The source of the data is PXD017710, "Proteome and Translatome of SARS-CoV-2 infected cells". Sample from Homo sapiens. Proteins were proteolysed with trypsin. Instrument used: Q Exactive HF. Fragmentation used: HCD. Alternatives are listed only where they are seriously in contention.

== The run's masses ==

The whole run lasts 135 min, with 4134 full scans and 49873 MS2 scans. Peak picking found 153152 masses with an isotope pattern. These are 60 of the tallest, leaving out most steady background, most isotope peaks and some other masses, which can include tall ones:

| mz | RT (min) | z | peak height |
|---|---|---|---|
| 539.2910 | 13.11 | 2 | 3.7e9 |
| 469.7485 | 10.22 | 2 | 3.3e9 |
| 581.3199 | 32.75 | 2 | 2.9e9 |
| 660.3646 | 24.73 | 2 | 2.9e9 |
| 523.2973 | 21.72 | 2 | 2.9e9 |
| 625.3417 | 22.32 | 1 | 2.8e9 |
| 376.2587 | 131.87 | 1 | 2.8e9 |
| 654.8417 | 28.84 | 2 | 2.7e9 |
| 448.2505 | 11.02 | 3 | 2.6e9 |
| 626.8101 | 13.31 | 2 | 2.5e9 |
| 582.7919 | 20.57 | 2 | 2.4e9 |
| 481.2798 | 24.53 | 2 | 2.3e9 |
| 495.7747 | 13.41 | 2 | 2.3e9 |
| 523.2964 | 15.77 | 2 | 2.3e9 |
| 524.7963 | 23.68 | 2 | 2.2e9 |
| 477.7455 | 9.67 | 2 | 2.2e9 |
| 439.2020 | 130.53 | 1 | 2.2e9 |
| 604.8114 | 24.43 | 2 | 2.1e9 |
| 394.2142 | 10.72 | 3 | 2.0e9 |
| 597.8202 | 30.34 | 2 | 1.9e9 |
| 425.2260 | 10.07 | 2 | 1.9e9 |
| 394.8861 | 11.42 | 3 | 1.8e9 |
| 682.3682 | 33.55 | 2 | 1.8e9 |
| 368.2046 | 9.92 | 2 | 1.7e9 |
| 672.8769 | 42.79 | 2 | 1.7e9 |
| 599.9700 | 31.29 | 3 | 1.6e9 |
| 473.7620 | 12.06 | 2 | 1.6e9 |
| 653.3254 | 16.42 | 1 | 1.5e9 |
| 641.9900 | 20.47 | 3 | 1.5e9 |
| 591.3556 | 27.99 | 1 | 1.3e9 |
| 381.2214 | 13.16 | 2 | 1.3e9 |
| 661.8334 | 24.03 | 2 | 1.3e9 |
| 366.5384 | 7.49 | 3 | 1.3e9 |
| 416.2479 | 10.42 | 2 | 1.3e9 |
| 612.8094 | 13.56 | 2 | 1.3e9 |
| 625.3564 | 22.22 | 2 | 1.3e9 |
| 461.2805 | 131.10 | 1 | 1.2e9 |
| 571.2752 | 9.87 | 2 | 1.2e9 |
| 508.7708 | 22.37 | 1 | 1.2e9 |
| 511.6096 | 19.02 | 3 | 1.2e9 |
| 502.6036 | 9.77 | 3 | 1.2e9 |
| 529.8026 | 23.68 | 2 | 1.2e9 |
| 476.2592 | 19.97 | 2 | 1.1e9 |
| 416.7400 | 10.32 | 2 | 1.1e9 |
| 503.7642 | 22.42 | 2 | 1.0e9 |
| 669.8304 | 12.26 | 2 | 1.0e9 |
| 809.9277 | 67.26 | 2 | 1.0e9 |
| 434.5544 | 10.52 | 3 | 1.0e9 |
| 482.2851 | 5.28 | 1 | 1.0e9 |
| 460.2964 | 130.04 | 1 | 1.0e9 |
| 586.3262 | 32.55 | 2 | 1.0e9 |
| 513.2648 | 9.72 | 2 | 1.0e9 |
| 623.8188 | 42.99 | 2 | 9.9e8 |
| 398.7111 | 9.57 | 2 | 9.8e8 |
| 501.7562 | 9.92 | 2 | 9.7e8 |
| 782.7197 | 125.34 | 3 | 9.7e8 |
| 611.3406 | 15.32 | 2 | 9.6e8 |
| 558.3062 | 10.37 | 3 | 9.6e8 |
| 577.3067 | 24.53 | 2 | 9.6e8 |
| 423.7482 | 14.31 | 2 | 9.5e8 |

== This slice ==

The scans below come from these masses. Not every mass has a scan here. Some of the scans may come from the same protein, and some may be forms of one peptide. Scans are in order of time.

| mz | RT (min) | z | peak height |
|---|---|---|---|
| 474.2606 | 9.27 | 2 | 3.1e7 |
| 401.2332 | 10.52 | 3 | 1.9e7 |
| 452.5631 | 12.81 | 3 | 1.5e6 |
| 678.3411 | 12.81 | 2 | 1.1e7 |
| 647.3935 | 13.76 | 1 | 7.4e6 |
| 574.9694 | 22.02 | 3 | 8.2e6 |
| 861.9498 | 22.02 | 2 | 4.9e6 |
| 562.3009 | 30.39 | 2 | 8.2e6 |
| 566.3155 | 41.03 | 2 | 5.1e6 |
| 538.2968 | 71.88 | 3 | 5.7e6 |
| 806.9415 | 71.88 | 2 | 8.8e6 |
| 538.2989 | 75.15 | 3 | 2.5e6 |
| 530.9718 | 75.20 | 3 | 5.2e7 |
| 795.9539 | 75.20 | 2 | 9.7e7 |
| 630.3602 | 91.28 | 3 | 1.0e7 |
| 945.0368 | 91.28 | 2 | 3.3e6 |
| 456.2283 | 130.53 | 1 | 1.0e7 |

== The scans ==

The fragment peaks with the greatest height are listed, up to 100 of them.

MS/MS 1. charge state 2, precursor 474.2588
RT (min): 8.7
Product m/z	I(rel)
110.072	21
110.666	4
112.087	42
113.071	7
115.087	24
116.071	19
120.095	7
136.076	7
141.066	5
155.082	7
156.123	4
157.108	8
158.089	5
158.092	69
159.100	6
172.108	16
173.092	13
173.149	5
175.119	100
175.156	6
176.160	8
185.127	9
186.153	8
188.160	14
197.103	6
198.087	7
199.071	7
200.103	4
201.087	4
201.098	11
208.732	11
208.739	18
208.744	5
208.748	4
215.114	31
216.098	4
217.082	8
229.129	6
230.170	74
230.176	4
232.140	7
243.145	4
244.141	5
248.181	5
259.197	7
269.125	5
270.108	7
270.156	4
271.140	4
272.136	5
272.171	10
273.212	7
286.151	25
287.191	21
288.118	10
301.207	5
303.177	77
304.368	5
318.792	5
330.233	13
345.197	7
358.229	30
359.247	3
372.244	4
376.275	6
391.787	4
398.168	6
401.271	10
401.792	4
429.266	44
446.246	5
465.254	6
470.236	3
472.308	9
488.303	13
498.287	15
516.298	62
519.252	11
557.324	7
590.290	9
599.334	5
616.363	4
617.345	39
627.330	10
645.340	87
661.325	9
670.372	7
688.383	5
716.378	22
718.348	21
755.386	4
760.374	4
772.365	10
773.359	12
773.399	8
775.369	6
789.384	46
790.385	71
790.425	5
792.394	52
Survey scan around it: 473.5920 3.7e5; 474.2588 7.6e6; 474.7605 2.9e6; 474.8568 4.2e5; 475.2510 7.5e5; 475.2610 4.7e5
Top hit: (+229.16)-GAASEAGR
How sure: near certain
Lower-ranked matches: none close
Source protein: Protein FAM50A (FAM50A, Q14320)
Peak labels:
y1: 175.119
y2: 232.140
y3: 303.177
y5: 519.252
y6: 590.290
y7: 661.325
b1: 287.191
b2: 358.229
b3: 429.266
b4: 516.298
b5: 645.340
b6: 716.378
b7: 773.399
y1-H2O: 157.108
y1-NH3: 158.092
y2-NH3: 215.114
y3-NH3: 286.151
b4-H2O: 498.287
b5-H2O: 627.330
b7-H2O: 755.386
a1: 259.197
a2: 330.233
a3: 401.271
a4: 488.303
a5: 617.345
a6: 688.383
p-H2O++: 465.254
int. EA-CO: 173.092
int. SE-H2O: 199.071
int. EA: 201.087
int. SE: 217.082
int. ASE-H2O: 270.108
int. ASE: 288.118
imm R-NH3: 112.087
cleaved tag: 230.170

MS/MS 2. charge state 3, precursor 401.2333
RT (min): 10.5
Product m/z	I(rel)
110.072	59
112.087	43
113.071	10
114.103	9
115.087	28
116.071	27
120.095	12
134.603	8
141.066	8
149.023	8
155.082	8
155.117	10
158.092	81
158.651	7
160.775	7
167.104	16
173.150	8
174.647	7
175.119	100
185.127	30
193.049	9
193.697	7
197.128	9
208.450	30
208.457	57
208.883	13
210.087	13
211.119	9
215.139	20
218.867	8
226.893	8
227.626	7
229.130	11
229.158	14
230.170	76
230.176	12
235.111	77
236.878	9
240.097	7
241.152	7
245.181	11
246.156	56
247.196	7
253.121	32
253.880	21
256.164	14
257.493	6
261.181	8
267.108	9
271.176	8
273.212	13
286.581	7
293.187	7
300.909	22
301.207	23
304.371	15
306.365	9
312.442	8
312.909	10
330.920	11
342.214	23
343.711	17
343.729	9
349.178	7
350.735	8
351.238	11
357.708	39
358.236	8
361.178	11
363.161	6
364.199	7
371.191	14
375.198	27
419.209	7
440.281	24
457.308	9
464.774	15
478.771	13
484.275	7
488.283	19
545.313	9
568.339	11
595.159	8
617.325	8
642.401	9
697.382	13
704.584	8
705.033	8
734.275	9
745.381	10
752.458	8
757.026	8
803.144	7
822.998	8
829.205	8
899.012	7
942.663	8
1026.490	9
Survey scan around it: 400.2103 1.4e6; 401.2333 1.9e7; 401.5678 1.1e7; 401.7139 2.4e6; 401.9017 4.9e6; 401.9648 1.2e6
Top hit: (+229.16)-ARQELEAR
How sure: near certain
Lower-ranked matches: none close
Source protein: AT-rich interactive domain-containing protein 3A (ARID3A, Q99856)
Peak labels:
y1: 175.119
y2: 246.156
y3: 375.198
y4: 488.283
y5: 617.325
y6: 745.381
b1: 301.207
b2: 457.308
b2++: 229.158
b3++: 293.187
b4++: 357.708
b6++: 478.771
y1-NH3: 158.092
y2-NH3: 229.130
b2-NH3: 440.281
b3-NH3: 568.339
b4-NH3: 697.382
a1: 273.212
int. QEL: 371.191
imm R-NH3: 112.087
cleaved tag: 230.170

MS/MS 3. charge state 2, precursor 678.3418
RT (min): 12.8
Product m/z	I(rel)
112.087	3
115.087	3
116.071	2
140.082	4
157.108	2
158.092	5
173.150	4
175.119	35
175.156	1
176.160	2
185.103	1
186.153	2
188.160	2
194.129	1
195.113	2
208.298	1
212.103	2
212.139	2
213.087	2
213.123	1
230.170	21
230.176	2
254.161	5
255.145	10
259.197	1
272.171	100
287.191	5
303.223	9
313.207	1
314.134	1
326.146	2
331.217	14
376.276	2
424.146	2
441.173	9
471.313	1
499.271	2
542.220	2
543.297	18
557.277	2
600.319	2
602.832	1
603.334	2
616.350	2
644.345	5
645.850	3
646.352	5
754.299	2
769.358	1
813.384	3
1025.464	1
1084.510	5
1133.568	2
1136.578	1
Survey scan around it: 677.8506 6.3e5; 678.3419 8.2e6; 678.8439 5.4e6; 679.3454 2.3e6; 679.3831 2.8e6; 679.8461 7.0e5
Top hit: (+229.16)-TPDTPNNDPR
How sure: near certain
Lower-ranked matches: none close
Source protein: Serine/threonine-protein kinase N2 (PKN2, Q16513)
Peak labels:
y1: 175.119
y2: 272.171
y7: 813.384
y9: 1025.464
b1: 331.217
b3: 543.297
b4: 644.345
b8: 1084.510
y1-H2O: 157.108
y1-NH3: 158.092
y2-H2O: 254.161
y2-NH3: 255.145
a1: 303.223
a4: 616.350
int. PN: 212.103
int. PD: 213.087
int. PDT: 314.134
int. PNN: 326.146
int. PNND: 441.173
imm R-NH3: 112.087
cleaved tag: 230.170

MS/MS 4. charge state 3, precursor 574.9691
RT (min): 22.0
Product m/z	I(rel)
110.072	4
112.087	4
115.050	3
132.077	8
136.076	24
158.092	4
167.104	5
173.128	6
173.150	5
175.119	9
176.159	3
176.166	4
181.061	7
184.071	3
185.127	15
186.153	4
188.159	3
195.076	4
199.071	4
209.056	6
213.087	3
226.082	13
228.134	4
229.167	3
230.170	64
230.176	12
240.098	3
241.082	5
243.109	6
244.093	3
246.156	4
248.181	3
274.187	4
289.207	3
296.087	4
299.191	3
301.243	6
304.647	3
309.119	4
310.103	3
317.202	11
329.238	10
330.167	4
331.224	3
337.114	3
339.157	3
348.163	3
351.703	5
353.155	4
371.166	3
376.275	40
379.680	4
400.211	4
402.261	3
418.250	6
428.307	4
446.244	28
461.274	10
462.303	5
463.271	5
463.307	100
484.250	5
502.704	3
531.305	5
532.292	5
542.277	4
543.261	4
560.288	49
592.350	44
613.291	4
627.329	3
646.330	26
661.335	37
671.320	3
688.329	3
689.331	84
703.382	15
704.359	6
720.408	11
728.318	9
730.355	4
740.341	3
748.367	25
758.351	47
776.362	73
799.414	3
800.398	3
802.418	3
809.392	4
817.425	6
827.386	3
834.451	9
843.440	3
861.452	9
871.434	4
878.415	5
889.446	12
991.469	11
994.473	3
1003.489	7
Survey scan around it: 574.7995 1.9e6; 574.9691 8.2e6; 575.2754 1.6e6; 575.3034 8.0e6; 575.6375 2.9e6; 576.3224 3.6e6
Top hit: (+229.16)-SENESLNQESK(+229.16)
How sure: near certain
Lower-ranked matches: none close
Source protein: Actin-histidine N-methyltransferase (SETD3, Q86TU7)
Peak labels:
y1: 376.275
y2: 463.307
y3: 592.350
y4: 720.408
y5: 834.451
b1: 317.202
b2: 446.244
b3: 560.288
b4: 689.331
b5: 776.362
b6: 889.446
b7: 1003.489
y4-NH3: 703.382
y4-H2O++: 351.703
y5-NH3: 817.425
b3-H2O: 542.277
b3-NH3: 543.261
b4-H2O: 671.320
b5-H2O: 758.351
b6-H2O: 871.434
a1: 289.207
a2: 418.250
a3: 532.292
a4: 661.335
a5: 748.367
a6: 861.452
int. EN-H2O: 226.082
int. LN: 228.134
int. NQ: 243.109
int. EN: 244.093
int. ESL: 330.167
cleaved tag: 230.170

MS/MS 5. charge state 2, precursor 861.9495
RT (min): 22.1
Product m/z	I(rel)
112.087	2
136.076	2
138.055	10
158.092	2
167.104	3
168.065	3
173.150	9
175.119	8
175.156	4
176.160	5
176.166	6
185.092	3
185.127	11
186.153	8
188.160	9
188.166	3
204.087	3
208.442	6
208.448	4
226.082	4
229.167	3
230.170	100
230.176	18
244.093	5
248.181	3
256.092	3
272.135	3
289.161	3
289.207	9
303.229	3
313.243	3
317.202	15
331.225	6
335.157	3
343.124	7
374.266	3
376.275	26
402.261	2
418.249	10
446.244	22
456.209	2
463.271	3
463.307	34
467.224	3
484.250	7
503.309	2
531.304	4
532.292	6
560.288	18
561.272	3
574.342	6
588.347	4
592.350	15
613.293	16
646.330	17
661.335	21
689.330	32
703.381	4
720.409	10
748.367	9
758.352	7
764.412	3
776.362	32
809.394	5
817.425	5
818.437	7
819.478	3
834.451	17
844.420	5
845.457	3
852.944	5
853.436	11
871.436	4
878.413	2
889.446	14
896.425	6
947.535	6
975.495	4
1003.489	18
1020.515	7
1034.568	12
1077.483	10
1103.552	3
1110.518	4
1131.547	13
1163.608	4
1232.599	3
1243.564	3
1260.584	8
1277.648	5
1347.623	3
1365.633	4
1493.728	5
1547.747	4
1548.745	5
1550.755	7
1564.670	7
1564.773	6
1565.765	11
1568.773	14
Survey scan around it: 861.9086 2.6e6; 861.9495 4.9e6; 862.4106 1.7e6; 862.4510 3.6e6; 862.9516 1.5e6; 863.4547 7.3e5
Same neutral mass as scan 4, in a different charge state and at about the same time. The peaks in common include scan 4's b5, b6, b7, y1, y2, y3, y4 and y5.
Top hit: (+229.16)-SENESLNQESK(+229.16)
How sure: near certain
Lower-ranked matches: none close
Source protein: Actin-histidine N-methyltransferase (SETD3, Q86TU7)
Peak labels:
y1: 376.275
y2: 463.307
y3: 592.350
y4: 720.409
y5: 834.451
y6: 947.535
y7: 1034.568
y8: 1163.608
y9: 1277.648
b1: 317.202
b2: 446.244
b3: 560.288
b4: 689.330
b5: 776.362
b6: 889.446
b7: 1003.489
b8: 1131.547
b9: 1260.584
b10: 1347.623
y3-H2O: 574.342
y4-NH3: 703.381
y5-NH3: 817.425
b5-H2O: 758.352
b6-H2O: 871.436
b9-NH3: 1243.564
a1: 289.207
a2: 418.249
a3: 532.292
a4: 661.335
a5: 748.367
a7: 975.495
a8: 1103.552
a9: 1232.599
p-H2O++: 852.944
p-NH3++: 853.436
int. EN-H2O: 226.082
int. EN: 244.093
cleaved tag: 230.170

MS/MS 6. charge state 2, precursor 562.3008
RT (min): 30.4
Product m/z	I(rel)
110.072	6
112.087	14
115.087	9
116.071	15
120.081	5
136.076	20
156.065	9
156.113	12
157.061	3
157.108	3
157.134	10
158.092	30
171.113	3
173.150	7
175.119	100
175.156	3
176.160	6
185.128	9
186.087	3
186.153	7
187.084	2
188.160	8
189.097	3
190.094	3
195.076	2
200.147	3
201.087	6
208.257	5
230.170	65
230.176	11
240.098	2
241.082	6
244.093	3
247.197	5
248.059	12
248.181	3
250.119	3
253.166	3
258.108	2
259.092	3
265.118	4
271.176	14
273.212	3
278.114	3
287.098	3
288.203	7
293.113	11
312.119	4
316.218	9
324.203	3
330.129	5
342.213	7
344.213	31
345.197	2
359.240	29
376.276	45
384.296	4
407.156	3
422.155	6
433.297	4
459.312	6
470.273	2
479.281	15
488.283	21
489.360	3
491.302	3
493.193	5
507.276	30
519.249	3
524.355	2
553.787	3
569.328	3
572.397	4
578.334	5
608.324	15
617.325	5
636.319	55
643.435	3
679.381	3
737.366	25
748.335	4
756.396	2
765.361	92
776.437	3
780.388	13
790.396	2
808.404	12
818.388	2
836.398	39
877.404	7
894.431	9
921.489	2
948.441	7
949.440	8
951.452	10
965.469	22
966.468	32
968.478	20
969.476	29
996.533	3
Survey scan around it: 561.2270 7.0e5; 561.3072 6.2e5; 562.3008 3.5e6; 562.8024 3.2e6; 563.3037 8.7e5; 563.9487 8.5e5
Top hit: (+229.16)-NYEEALR
How sure: near certain
Lower-ranked matches: none close
Source protein: Vacuolar protein sorting-associated protein 4A (VPS4A, Q9UN37)
Peak labels:
y1: 175.119
y2: 288.203
y3: 359.240
y4: 488.283
y5: 617.325
y6: 780.388
b1: 344.213
b2: 507.276
b3: 636.319
b4: 765.361
b5: 836.398
y1-H2O: 157.108
y1-NH3: 158.092
y2-NH3: 271.176
y3-NH3: 342.213
y4-H2O: 470.273
b4-NH3: 748.335
b5-H2O: 818.388
a1: 316.218
a2: 479.281
a3: 608.324
a4: 737.366
a5: 808.404
p-NH3++: 553.787
int. AL-CO: 157.134
int. AL: 185.128
int. EA: 201.087
int. EE-H2O: 241.082
int. EE: 259.092
int. YE-CO: 265.118
int. YE: 293.113
int. EEA-H2O: 312.119
int. EEA: 330.129
int. YEE: 422.155
int. YEEA: 493.193
imm R-NH3: 112.087
imm Y: 136.076
cleaved tag: 230.170

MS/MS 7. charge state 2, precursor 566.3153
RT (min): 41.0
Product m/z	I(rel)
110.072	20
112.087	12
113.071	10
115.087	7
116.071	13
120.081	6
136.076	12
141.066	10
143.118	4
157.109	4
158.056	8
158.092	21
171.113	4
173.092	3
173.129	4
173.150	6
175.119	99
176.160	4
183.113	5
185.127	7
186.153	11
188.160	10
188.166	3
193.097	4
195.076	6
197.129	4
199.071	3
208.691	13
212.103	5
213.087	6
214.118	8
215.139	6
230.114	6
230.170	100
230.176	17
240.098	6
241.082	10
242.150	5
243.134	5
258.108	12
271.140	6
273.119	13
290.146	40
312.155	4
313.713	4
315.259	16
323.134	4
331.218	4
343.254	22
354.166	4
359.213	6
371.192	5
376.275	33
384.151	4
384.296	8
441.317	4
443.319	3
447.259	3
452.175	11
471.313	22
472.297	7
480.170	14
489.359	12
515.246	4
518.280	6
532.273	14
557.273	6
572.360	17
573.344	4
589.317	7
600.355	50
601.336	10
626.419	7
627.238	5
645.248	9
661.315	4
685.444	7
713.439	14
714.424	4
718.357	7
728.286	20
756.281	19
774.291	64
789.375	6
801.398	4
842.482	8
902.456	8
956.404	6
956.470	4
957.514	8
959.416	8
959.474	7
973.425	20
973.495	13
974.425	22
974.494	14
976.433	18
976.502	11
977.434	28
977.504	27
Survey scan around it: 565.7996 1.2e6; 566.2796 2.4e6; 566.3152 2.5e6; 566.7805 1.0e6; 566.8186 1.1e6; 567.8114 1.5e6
Top hit: (+229.16)-IQELEDR
How sure: very likely
Lower-ranked matches: (+229.16)-LQEIEDR (long shot)
Source protein: Serine/threonine-protein kinase N2 (PKN2, Q16513) (or a close relative)
Peak labels (top candidate):
y1: 175.119
y2: 290.146
y4: 532.273
y5: 661.315
y6: 789.375
b1: 343.254
b2: 471.313
b3: 600.355
b4: 713.439
b5: 842.482
b6: 957.514
y1-H2O: 157.109
y1-NH3: 158.092
y2-NH3: 273.119
y4-NH3: 515.246
a1: 315.259
a2: 443.319
a3: 572.360
a4: 685.444
int. QEL: 371.192
imm R-NH3: 112.087
cleaved tag: 230.170

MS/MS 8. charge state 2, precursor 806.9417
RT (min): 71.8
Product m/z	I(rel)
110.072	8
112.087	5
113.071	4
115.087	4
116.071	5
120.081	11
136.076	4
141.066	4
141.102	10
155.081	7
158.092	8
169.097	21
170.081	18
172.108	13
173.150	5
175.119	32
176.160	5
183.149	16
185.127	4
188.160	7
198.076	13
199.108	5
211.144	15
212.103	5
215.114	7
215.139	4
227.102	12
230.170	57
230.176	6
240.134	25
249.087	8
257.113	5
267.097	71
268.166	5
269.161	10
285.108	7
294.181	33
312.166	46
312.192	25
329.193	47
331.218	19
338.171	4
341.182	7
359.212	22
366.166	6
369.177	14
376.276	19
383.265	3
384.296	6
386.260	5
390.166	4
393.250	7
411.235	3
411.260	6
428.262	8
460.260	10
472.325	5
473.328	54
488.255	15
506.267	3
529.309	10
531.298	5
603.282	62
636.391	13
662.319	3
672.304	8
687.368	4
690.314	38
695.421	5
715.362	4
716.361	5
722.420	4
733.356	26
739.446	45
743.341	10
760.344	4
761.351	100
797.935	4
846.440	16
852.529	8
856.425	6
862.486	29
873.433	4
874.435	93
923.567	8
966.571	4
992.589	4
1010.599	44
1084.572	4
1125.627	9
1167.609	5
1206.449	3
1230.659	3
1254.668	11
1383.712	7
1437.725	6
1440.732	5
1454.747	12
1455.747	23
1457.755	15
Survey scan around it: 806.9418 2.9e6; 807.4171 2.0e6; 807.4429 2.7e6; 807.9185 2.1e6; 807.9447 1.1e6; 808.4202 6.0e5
Top hit: (+229.16)-EEDSAIPITVPGR
How sure: near certain
Lower-ranked matches: none close
Source protein: AT-rich interactive domain-containing protein 3A (ARID3A, Q99856)
Peak labels:
y1: 175.119
y3: 329.193
y4: 428.262
y5: 529.309
y7: 739.446
y8: 852.529
y9: 923.567
y10: 1010.599
y11: 1125.627
y12: 1254.668
b1: 359.212
b2: 488.255
b3: 603.282
b4: 690.314
b5: 761.351
b6: 874.435
b8: 1084.572
y1-NH3: 158.092
y2-NH3: 215.114
y3-NH3: 312.166
y4-NH3: 411.235
y7-NH3: 722.420
y10-H2O: 992.589
b4-H2O: 672.304
b5-H2O: 743.341
b6-H2O: 856.425
b9-H2O: 1167.609
a1: 331.218
a2: 460.260
a4: 662.319
a5: 733.356
a6: 846.440
p-H2O++: 797.935
int. PG: 155.081
int. IP-CO: 183.149
int. AI: 185.127
int. IP: 211.144
int. IT: 215.139
int. PIT-H2O: 294.181
int. PIT: 312.192
int. PITV: 411.260
imm R-NH3: 112.087
cleaved tag: 230.170

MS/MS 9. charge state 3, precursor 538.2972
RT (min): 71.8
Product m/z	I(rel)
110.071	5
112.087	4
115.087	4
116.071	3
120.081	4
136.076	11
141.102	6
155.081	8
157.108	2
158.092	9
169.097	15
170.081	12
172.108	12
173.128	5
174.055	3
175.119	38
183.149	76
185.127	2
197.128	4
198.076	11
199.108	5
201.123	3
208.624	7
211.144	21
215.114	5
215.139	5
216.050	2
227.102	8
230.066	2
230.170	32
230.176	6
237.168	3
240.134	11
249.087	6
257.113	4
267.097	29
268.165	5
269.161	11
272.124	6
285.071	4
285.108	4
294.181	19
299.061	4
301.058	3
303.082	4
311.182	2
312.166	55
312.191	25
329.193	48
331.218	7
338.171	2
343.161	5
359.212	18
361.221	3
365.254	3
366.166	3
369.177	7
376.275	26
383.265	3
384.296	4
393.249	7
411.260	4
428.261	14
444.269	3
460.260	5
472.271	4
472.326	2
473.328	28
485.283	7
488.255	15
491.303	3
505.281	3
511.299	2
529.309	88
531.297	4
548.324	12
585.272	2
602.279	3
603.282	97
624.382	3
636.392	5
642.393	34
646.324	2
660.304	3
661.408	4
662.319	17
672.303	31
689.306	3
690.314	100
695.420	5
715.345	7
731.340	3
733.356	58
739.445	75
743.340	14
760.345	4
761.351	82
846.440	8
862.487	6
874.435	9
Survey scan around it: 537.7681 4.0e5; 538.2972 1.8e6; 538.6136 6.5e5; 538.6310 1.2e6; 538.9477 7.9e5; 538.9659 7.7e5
Same neutral mass as scan 8, in a different charge state and at about the same time. Recurring here: scan 8's b4, b5, b6, y1, y3, y4, y5 and y7.
Top hit: (+229.16)-EEDSAIPITVPGR
How sure: near certain
Lower-ranked matches: none close
Source protein: AT-rich interactive domain-containing protein 3A (ARID3A, Q99856)
Peak labels:
y1: 175.119
y3: 329.193
y4: 428.261
y5: 529.309
y6: 642.393
y7: 739.445
b1: 359.212
b2: 488.255
b3: 603.282
b4: 690.314
b5: 761.351
b6: 874.435
y1-H2O: 157.108
y1-NH3: 158.092
y2-NH3: 215.114
y3-H2O: 311.182
y3-NH3: 312.166
y5-H2O: 511.299
y6-H2O: 624.382
y7-H2O++: 361.221
b3-H2O: 585.272
b4-H2O: 672.303
b5-H2O: 743.340
a1: 331.218
a2: 460.260
a4: 662.319
a5: 733.356
a6: 846.440
int. PG: 155.081
int. TV-CO: 173.128
int. IP-CO: 183.149
int. AI: 185.127
int. VP: 197.128
int. TV: 201.123
int. IP: 211.144
int. IT: 215.139
int. PIT-H2O: 294.181
int. PIT: 312.191
int. PITV: 411.260
imm R-NH3: 112.087
cleaved tag: 230.170

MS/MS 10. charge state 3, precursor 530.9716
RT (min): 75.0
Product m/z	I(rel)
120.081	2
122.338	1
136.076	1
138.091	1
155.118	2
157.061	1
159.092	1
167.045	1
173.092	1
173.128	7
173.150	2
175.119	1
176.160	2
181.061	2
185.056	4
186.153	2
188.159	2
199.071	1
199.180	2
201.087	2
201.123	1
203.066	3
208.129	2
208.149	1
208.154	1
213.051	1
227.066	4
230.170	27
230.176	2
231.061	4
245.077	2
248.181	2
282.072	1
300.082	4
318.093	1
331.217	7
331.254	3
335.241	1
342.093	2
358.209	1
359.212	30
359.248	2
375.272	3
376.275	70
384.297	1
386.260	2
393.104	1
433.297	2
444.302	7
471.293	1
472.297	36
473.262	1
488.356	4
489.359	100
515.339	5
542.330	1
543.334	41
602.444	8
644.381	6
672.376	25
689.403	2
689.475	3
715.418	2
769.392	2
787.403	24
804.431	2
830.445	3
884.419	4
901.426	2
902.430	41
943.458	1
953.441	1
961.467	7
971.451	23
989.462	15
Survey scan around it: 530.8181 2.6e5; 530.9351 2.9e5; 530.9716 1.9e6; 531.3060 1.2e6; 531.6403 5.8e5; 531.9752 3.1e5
Top hit: (+229.16)-ELAEDDSILK(+229.16)
How sure: near certain
Lower-ranked matches: none close
Source protein: ATP synthase F(0) complex subunit e, mitochondrial (ATP5ME, P56385)
Peak labels:
y1: 376.275
y2: 489.359
y3: 602.444
y4: 689.475
b1: 359.212
b2: 472.297
b3: 543.334
b4: 672.376
b5: 787.403
b6: 902.430
b7: 989.462
y1-NH3: 359.248
b5-H2O: 769.392
b6-H2O: 884.419
b7-H2O: 971.451
a1: 331.217
a2: 444.302
a3: 515.339
a4: 644.381
a7: 961.467
int. AE-CO: 173.092
int. SI-CO: 173.128
int. DS-H2O: 185.056
int. AE: 201.087
int. SI: 201.123
int. DS: 203.066
int. ED-H2O: 227.066
int. DD: 231.061
int. ED: 245.077
int. DDS-H2O: 300.082
int. DDS: 318.093
cleaved tag: 230.170

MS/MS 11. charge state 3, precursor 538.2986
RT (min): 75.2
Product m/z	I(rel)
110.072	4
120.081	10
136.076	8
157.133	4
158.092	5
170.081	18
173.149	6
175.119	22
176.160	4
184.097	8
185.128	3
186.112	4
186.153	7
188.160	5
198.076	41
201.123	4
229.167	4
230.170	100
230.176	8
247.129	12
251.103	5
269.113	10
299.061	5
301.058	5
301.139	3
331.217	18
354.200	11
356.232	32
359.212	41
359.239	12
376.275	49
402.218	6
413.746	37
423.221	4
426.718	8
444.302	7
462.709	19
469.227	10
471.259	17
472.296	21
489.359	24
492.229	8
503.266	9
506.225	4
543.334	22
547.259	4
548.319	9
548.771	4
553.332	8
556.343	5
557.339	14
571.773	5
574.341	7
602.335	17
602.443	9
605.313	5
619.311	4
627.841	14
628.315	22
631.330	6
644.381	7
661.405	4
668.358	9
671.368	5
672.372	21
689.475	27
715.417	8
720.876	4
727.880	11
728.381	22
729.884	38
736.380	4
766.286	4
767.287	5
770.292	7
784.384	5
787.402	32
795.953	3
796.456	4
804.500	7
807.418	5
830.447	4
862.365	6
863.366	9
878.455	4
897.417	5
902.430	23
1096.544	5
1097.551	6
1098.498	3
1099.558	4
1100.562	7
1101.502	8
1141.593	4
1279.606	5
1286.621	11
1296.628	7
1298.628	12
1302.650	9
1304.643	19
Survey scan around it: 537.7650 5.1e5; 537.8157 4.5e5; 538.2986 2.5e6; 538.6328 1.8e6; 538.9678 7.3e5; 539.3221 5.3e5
Relative to scan 10, the neutral mass is about 21.98 Da heavier. Recurring here: scan 10's b2, b3, b4, b5, y1, y2, y3 and y4.
Top hit: (+229.16)-ELAEDDSILK(+229.16) and a sodium ion in place of a proton (+21.982 Da), position not fixed by the fragments
How sure: very likely
Lower-ranked matches: none close
Source protein: ATP synthase F(0) complex subunit e, mitochondrial (ATP5ME, P56385)
Peak labels:
y1: 376.275
y2: 489.359
y3: 602.443
y4: 689.475
y5++: 413.746
y6++: 471.259
y8: 1141.593
y9++: 627.841
b1: 359.212
b2: 472.296
b3: 543.334
b4: 672.372
b5: 787.402
a1: 331.217
a2: 444.302
a4: 644.381
cleaved tag: 230.170

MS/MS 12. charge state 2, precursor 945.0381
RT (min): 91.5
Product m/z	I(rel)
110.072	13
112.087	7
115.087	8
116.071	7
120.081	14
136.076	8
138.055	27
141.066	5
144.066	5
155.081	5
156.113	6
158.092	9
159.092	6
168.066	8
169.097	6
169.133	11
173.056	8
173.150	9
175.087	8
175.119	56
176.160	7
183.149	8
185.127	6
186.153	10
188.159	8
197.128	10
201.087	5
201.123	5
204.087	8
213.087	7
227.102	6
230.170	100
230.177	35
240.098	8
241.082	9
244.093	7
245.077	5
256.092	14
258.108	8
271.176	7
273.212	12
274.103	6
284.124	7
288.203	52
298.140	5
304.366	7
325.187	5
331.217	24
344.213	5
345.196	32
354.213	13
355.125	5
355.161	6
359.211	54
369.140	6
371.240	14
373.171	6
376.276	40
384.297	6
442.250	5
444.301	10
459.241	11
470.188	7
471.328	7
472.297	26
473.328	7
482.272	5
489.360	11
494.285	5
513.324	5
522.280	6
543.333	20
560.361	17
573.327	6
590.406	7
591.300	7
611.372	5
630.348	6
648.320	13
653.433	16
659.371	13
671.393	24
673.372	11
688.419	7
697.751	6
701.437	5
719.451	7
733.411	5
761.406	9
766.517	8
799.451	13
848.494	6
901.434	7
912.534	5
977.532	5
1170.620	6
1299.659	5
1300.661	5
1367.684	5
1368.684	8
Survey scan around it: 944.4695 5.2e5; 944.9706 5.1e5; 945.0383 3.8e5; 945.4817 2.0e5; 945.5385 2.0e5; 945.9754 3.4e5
Top hit: (+229.16)-ELAQQIEEETIK(+229.16)
How sure: near certain
Lower-ranked matches: none close
Source protein: Probable ATP-dependent RNA helicase DDX23 (DDX23, Q9BUQ8)
Peak labels:
y1: 376.276
y2: 489.360
y3: 590.406
y4: 719.451
y5: 848.494
y6: 977.532
b1: 359.211
b2: 472.297
b3: 543.333
b4: 671.393
b5: 799.451
b6: 912.534
b8: 1170.620
b9: 1299.659
y4-H2O: 701.437
a1: 331.217
a2: 444.301
cleaved tag: 230.170
b9 isotope: 1300.661

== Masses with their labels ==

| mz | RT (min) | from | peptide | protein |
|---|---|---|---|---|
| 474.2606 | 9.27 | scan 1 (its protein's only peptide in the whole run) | (+229.16)-GAASEAGR | FAM50A (rests on one peptide) |
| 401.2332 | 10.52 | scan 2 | (+229.16)-ARQELEAR | ARID3A |
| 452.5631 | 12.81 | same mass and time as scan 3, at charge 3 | (+229.16)-TPDTPNNDPR | PKN2 |
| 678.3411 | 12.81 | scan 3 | (+229.16)-TPDTPNNDPR | PKN2 |
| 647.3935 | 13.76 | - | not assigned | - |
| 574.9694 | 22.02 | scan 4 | (+229.16)-SENESLNQESK(+229.16) | SETD3 |
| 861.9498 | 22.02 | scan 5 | (+229.16)-SENESLNQESK(+229.16) | SETD3 |
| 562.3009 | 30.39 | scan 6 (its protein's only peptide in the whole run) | (+229.16)-NYEEALR | VPS4A (rests on one peptide) |
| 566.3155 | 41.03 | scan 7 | (+229.16)-IQELEDR | PKN2 (or a close relative) |
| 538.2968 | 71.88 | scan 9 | (+229.16)-EEDSAIPITVPGR | ARID3A |
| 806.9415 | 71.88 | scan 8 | (+229.16)-EEDSAIPITVPGR | ARID3A |
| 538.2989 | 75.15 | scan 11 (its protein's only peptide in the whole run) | (+229.16)-ELAEDDSILK(+229.16), carrying a sodium ion in place of a proton (+21.982 Da) at an undetermined site | ATP5ME (rests on one peptide) |
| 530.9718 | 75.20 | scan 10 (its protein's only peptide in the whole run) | (+229.16)-ELAEDDSILK(+229.16) | ATP5ME (rests on one peptide) |
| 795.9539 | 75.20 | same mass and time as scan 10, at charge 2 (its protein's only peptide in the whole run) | (+229.16)-ELAEDDSILK(+229.16) | ATP5ME (rests on one peptide) |
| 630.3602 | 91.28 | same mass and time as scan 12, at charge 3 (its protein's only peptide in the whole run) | (+229.16)-ELAQQIEEETIK(+229.16) | DDX23 (rests on one peptide) |
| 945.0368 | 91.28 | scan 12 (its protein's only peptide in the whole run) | (+229.16)-ELAQQIEEETIK(+229.16) | DDX23 (rests on one peptide) |
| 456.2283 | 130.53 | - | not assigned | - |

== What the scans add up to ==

- Scans 2, 8 and 9: 2 peptides of AT-rich interactive domain-containing protein 3A (ARID3A, Q99856). These scans cover residues 17-24 and 400-412 of its 593 residues.
- Scans 3 and 7: 2 peptides of Serine/threonine-protein kinase N2 (PKN2, Q16513). These scans cover residues 121-130 and 638-644 of its 984 residues. 1 of the peptides could also come from a close relative.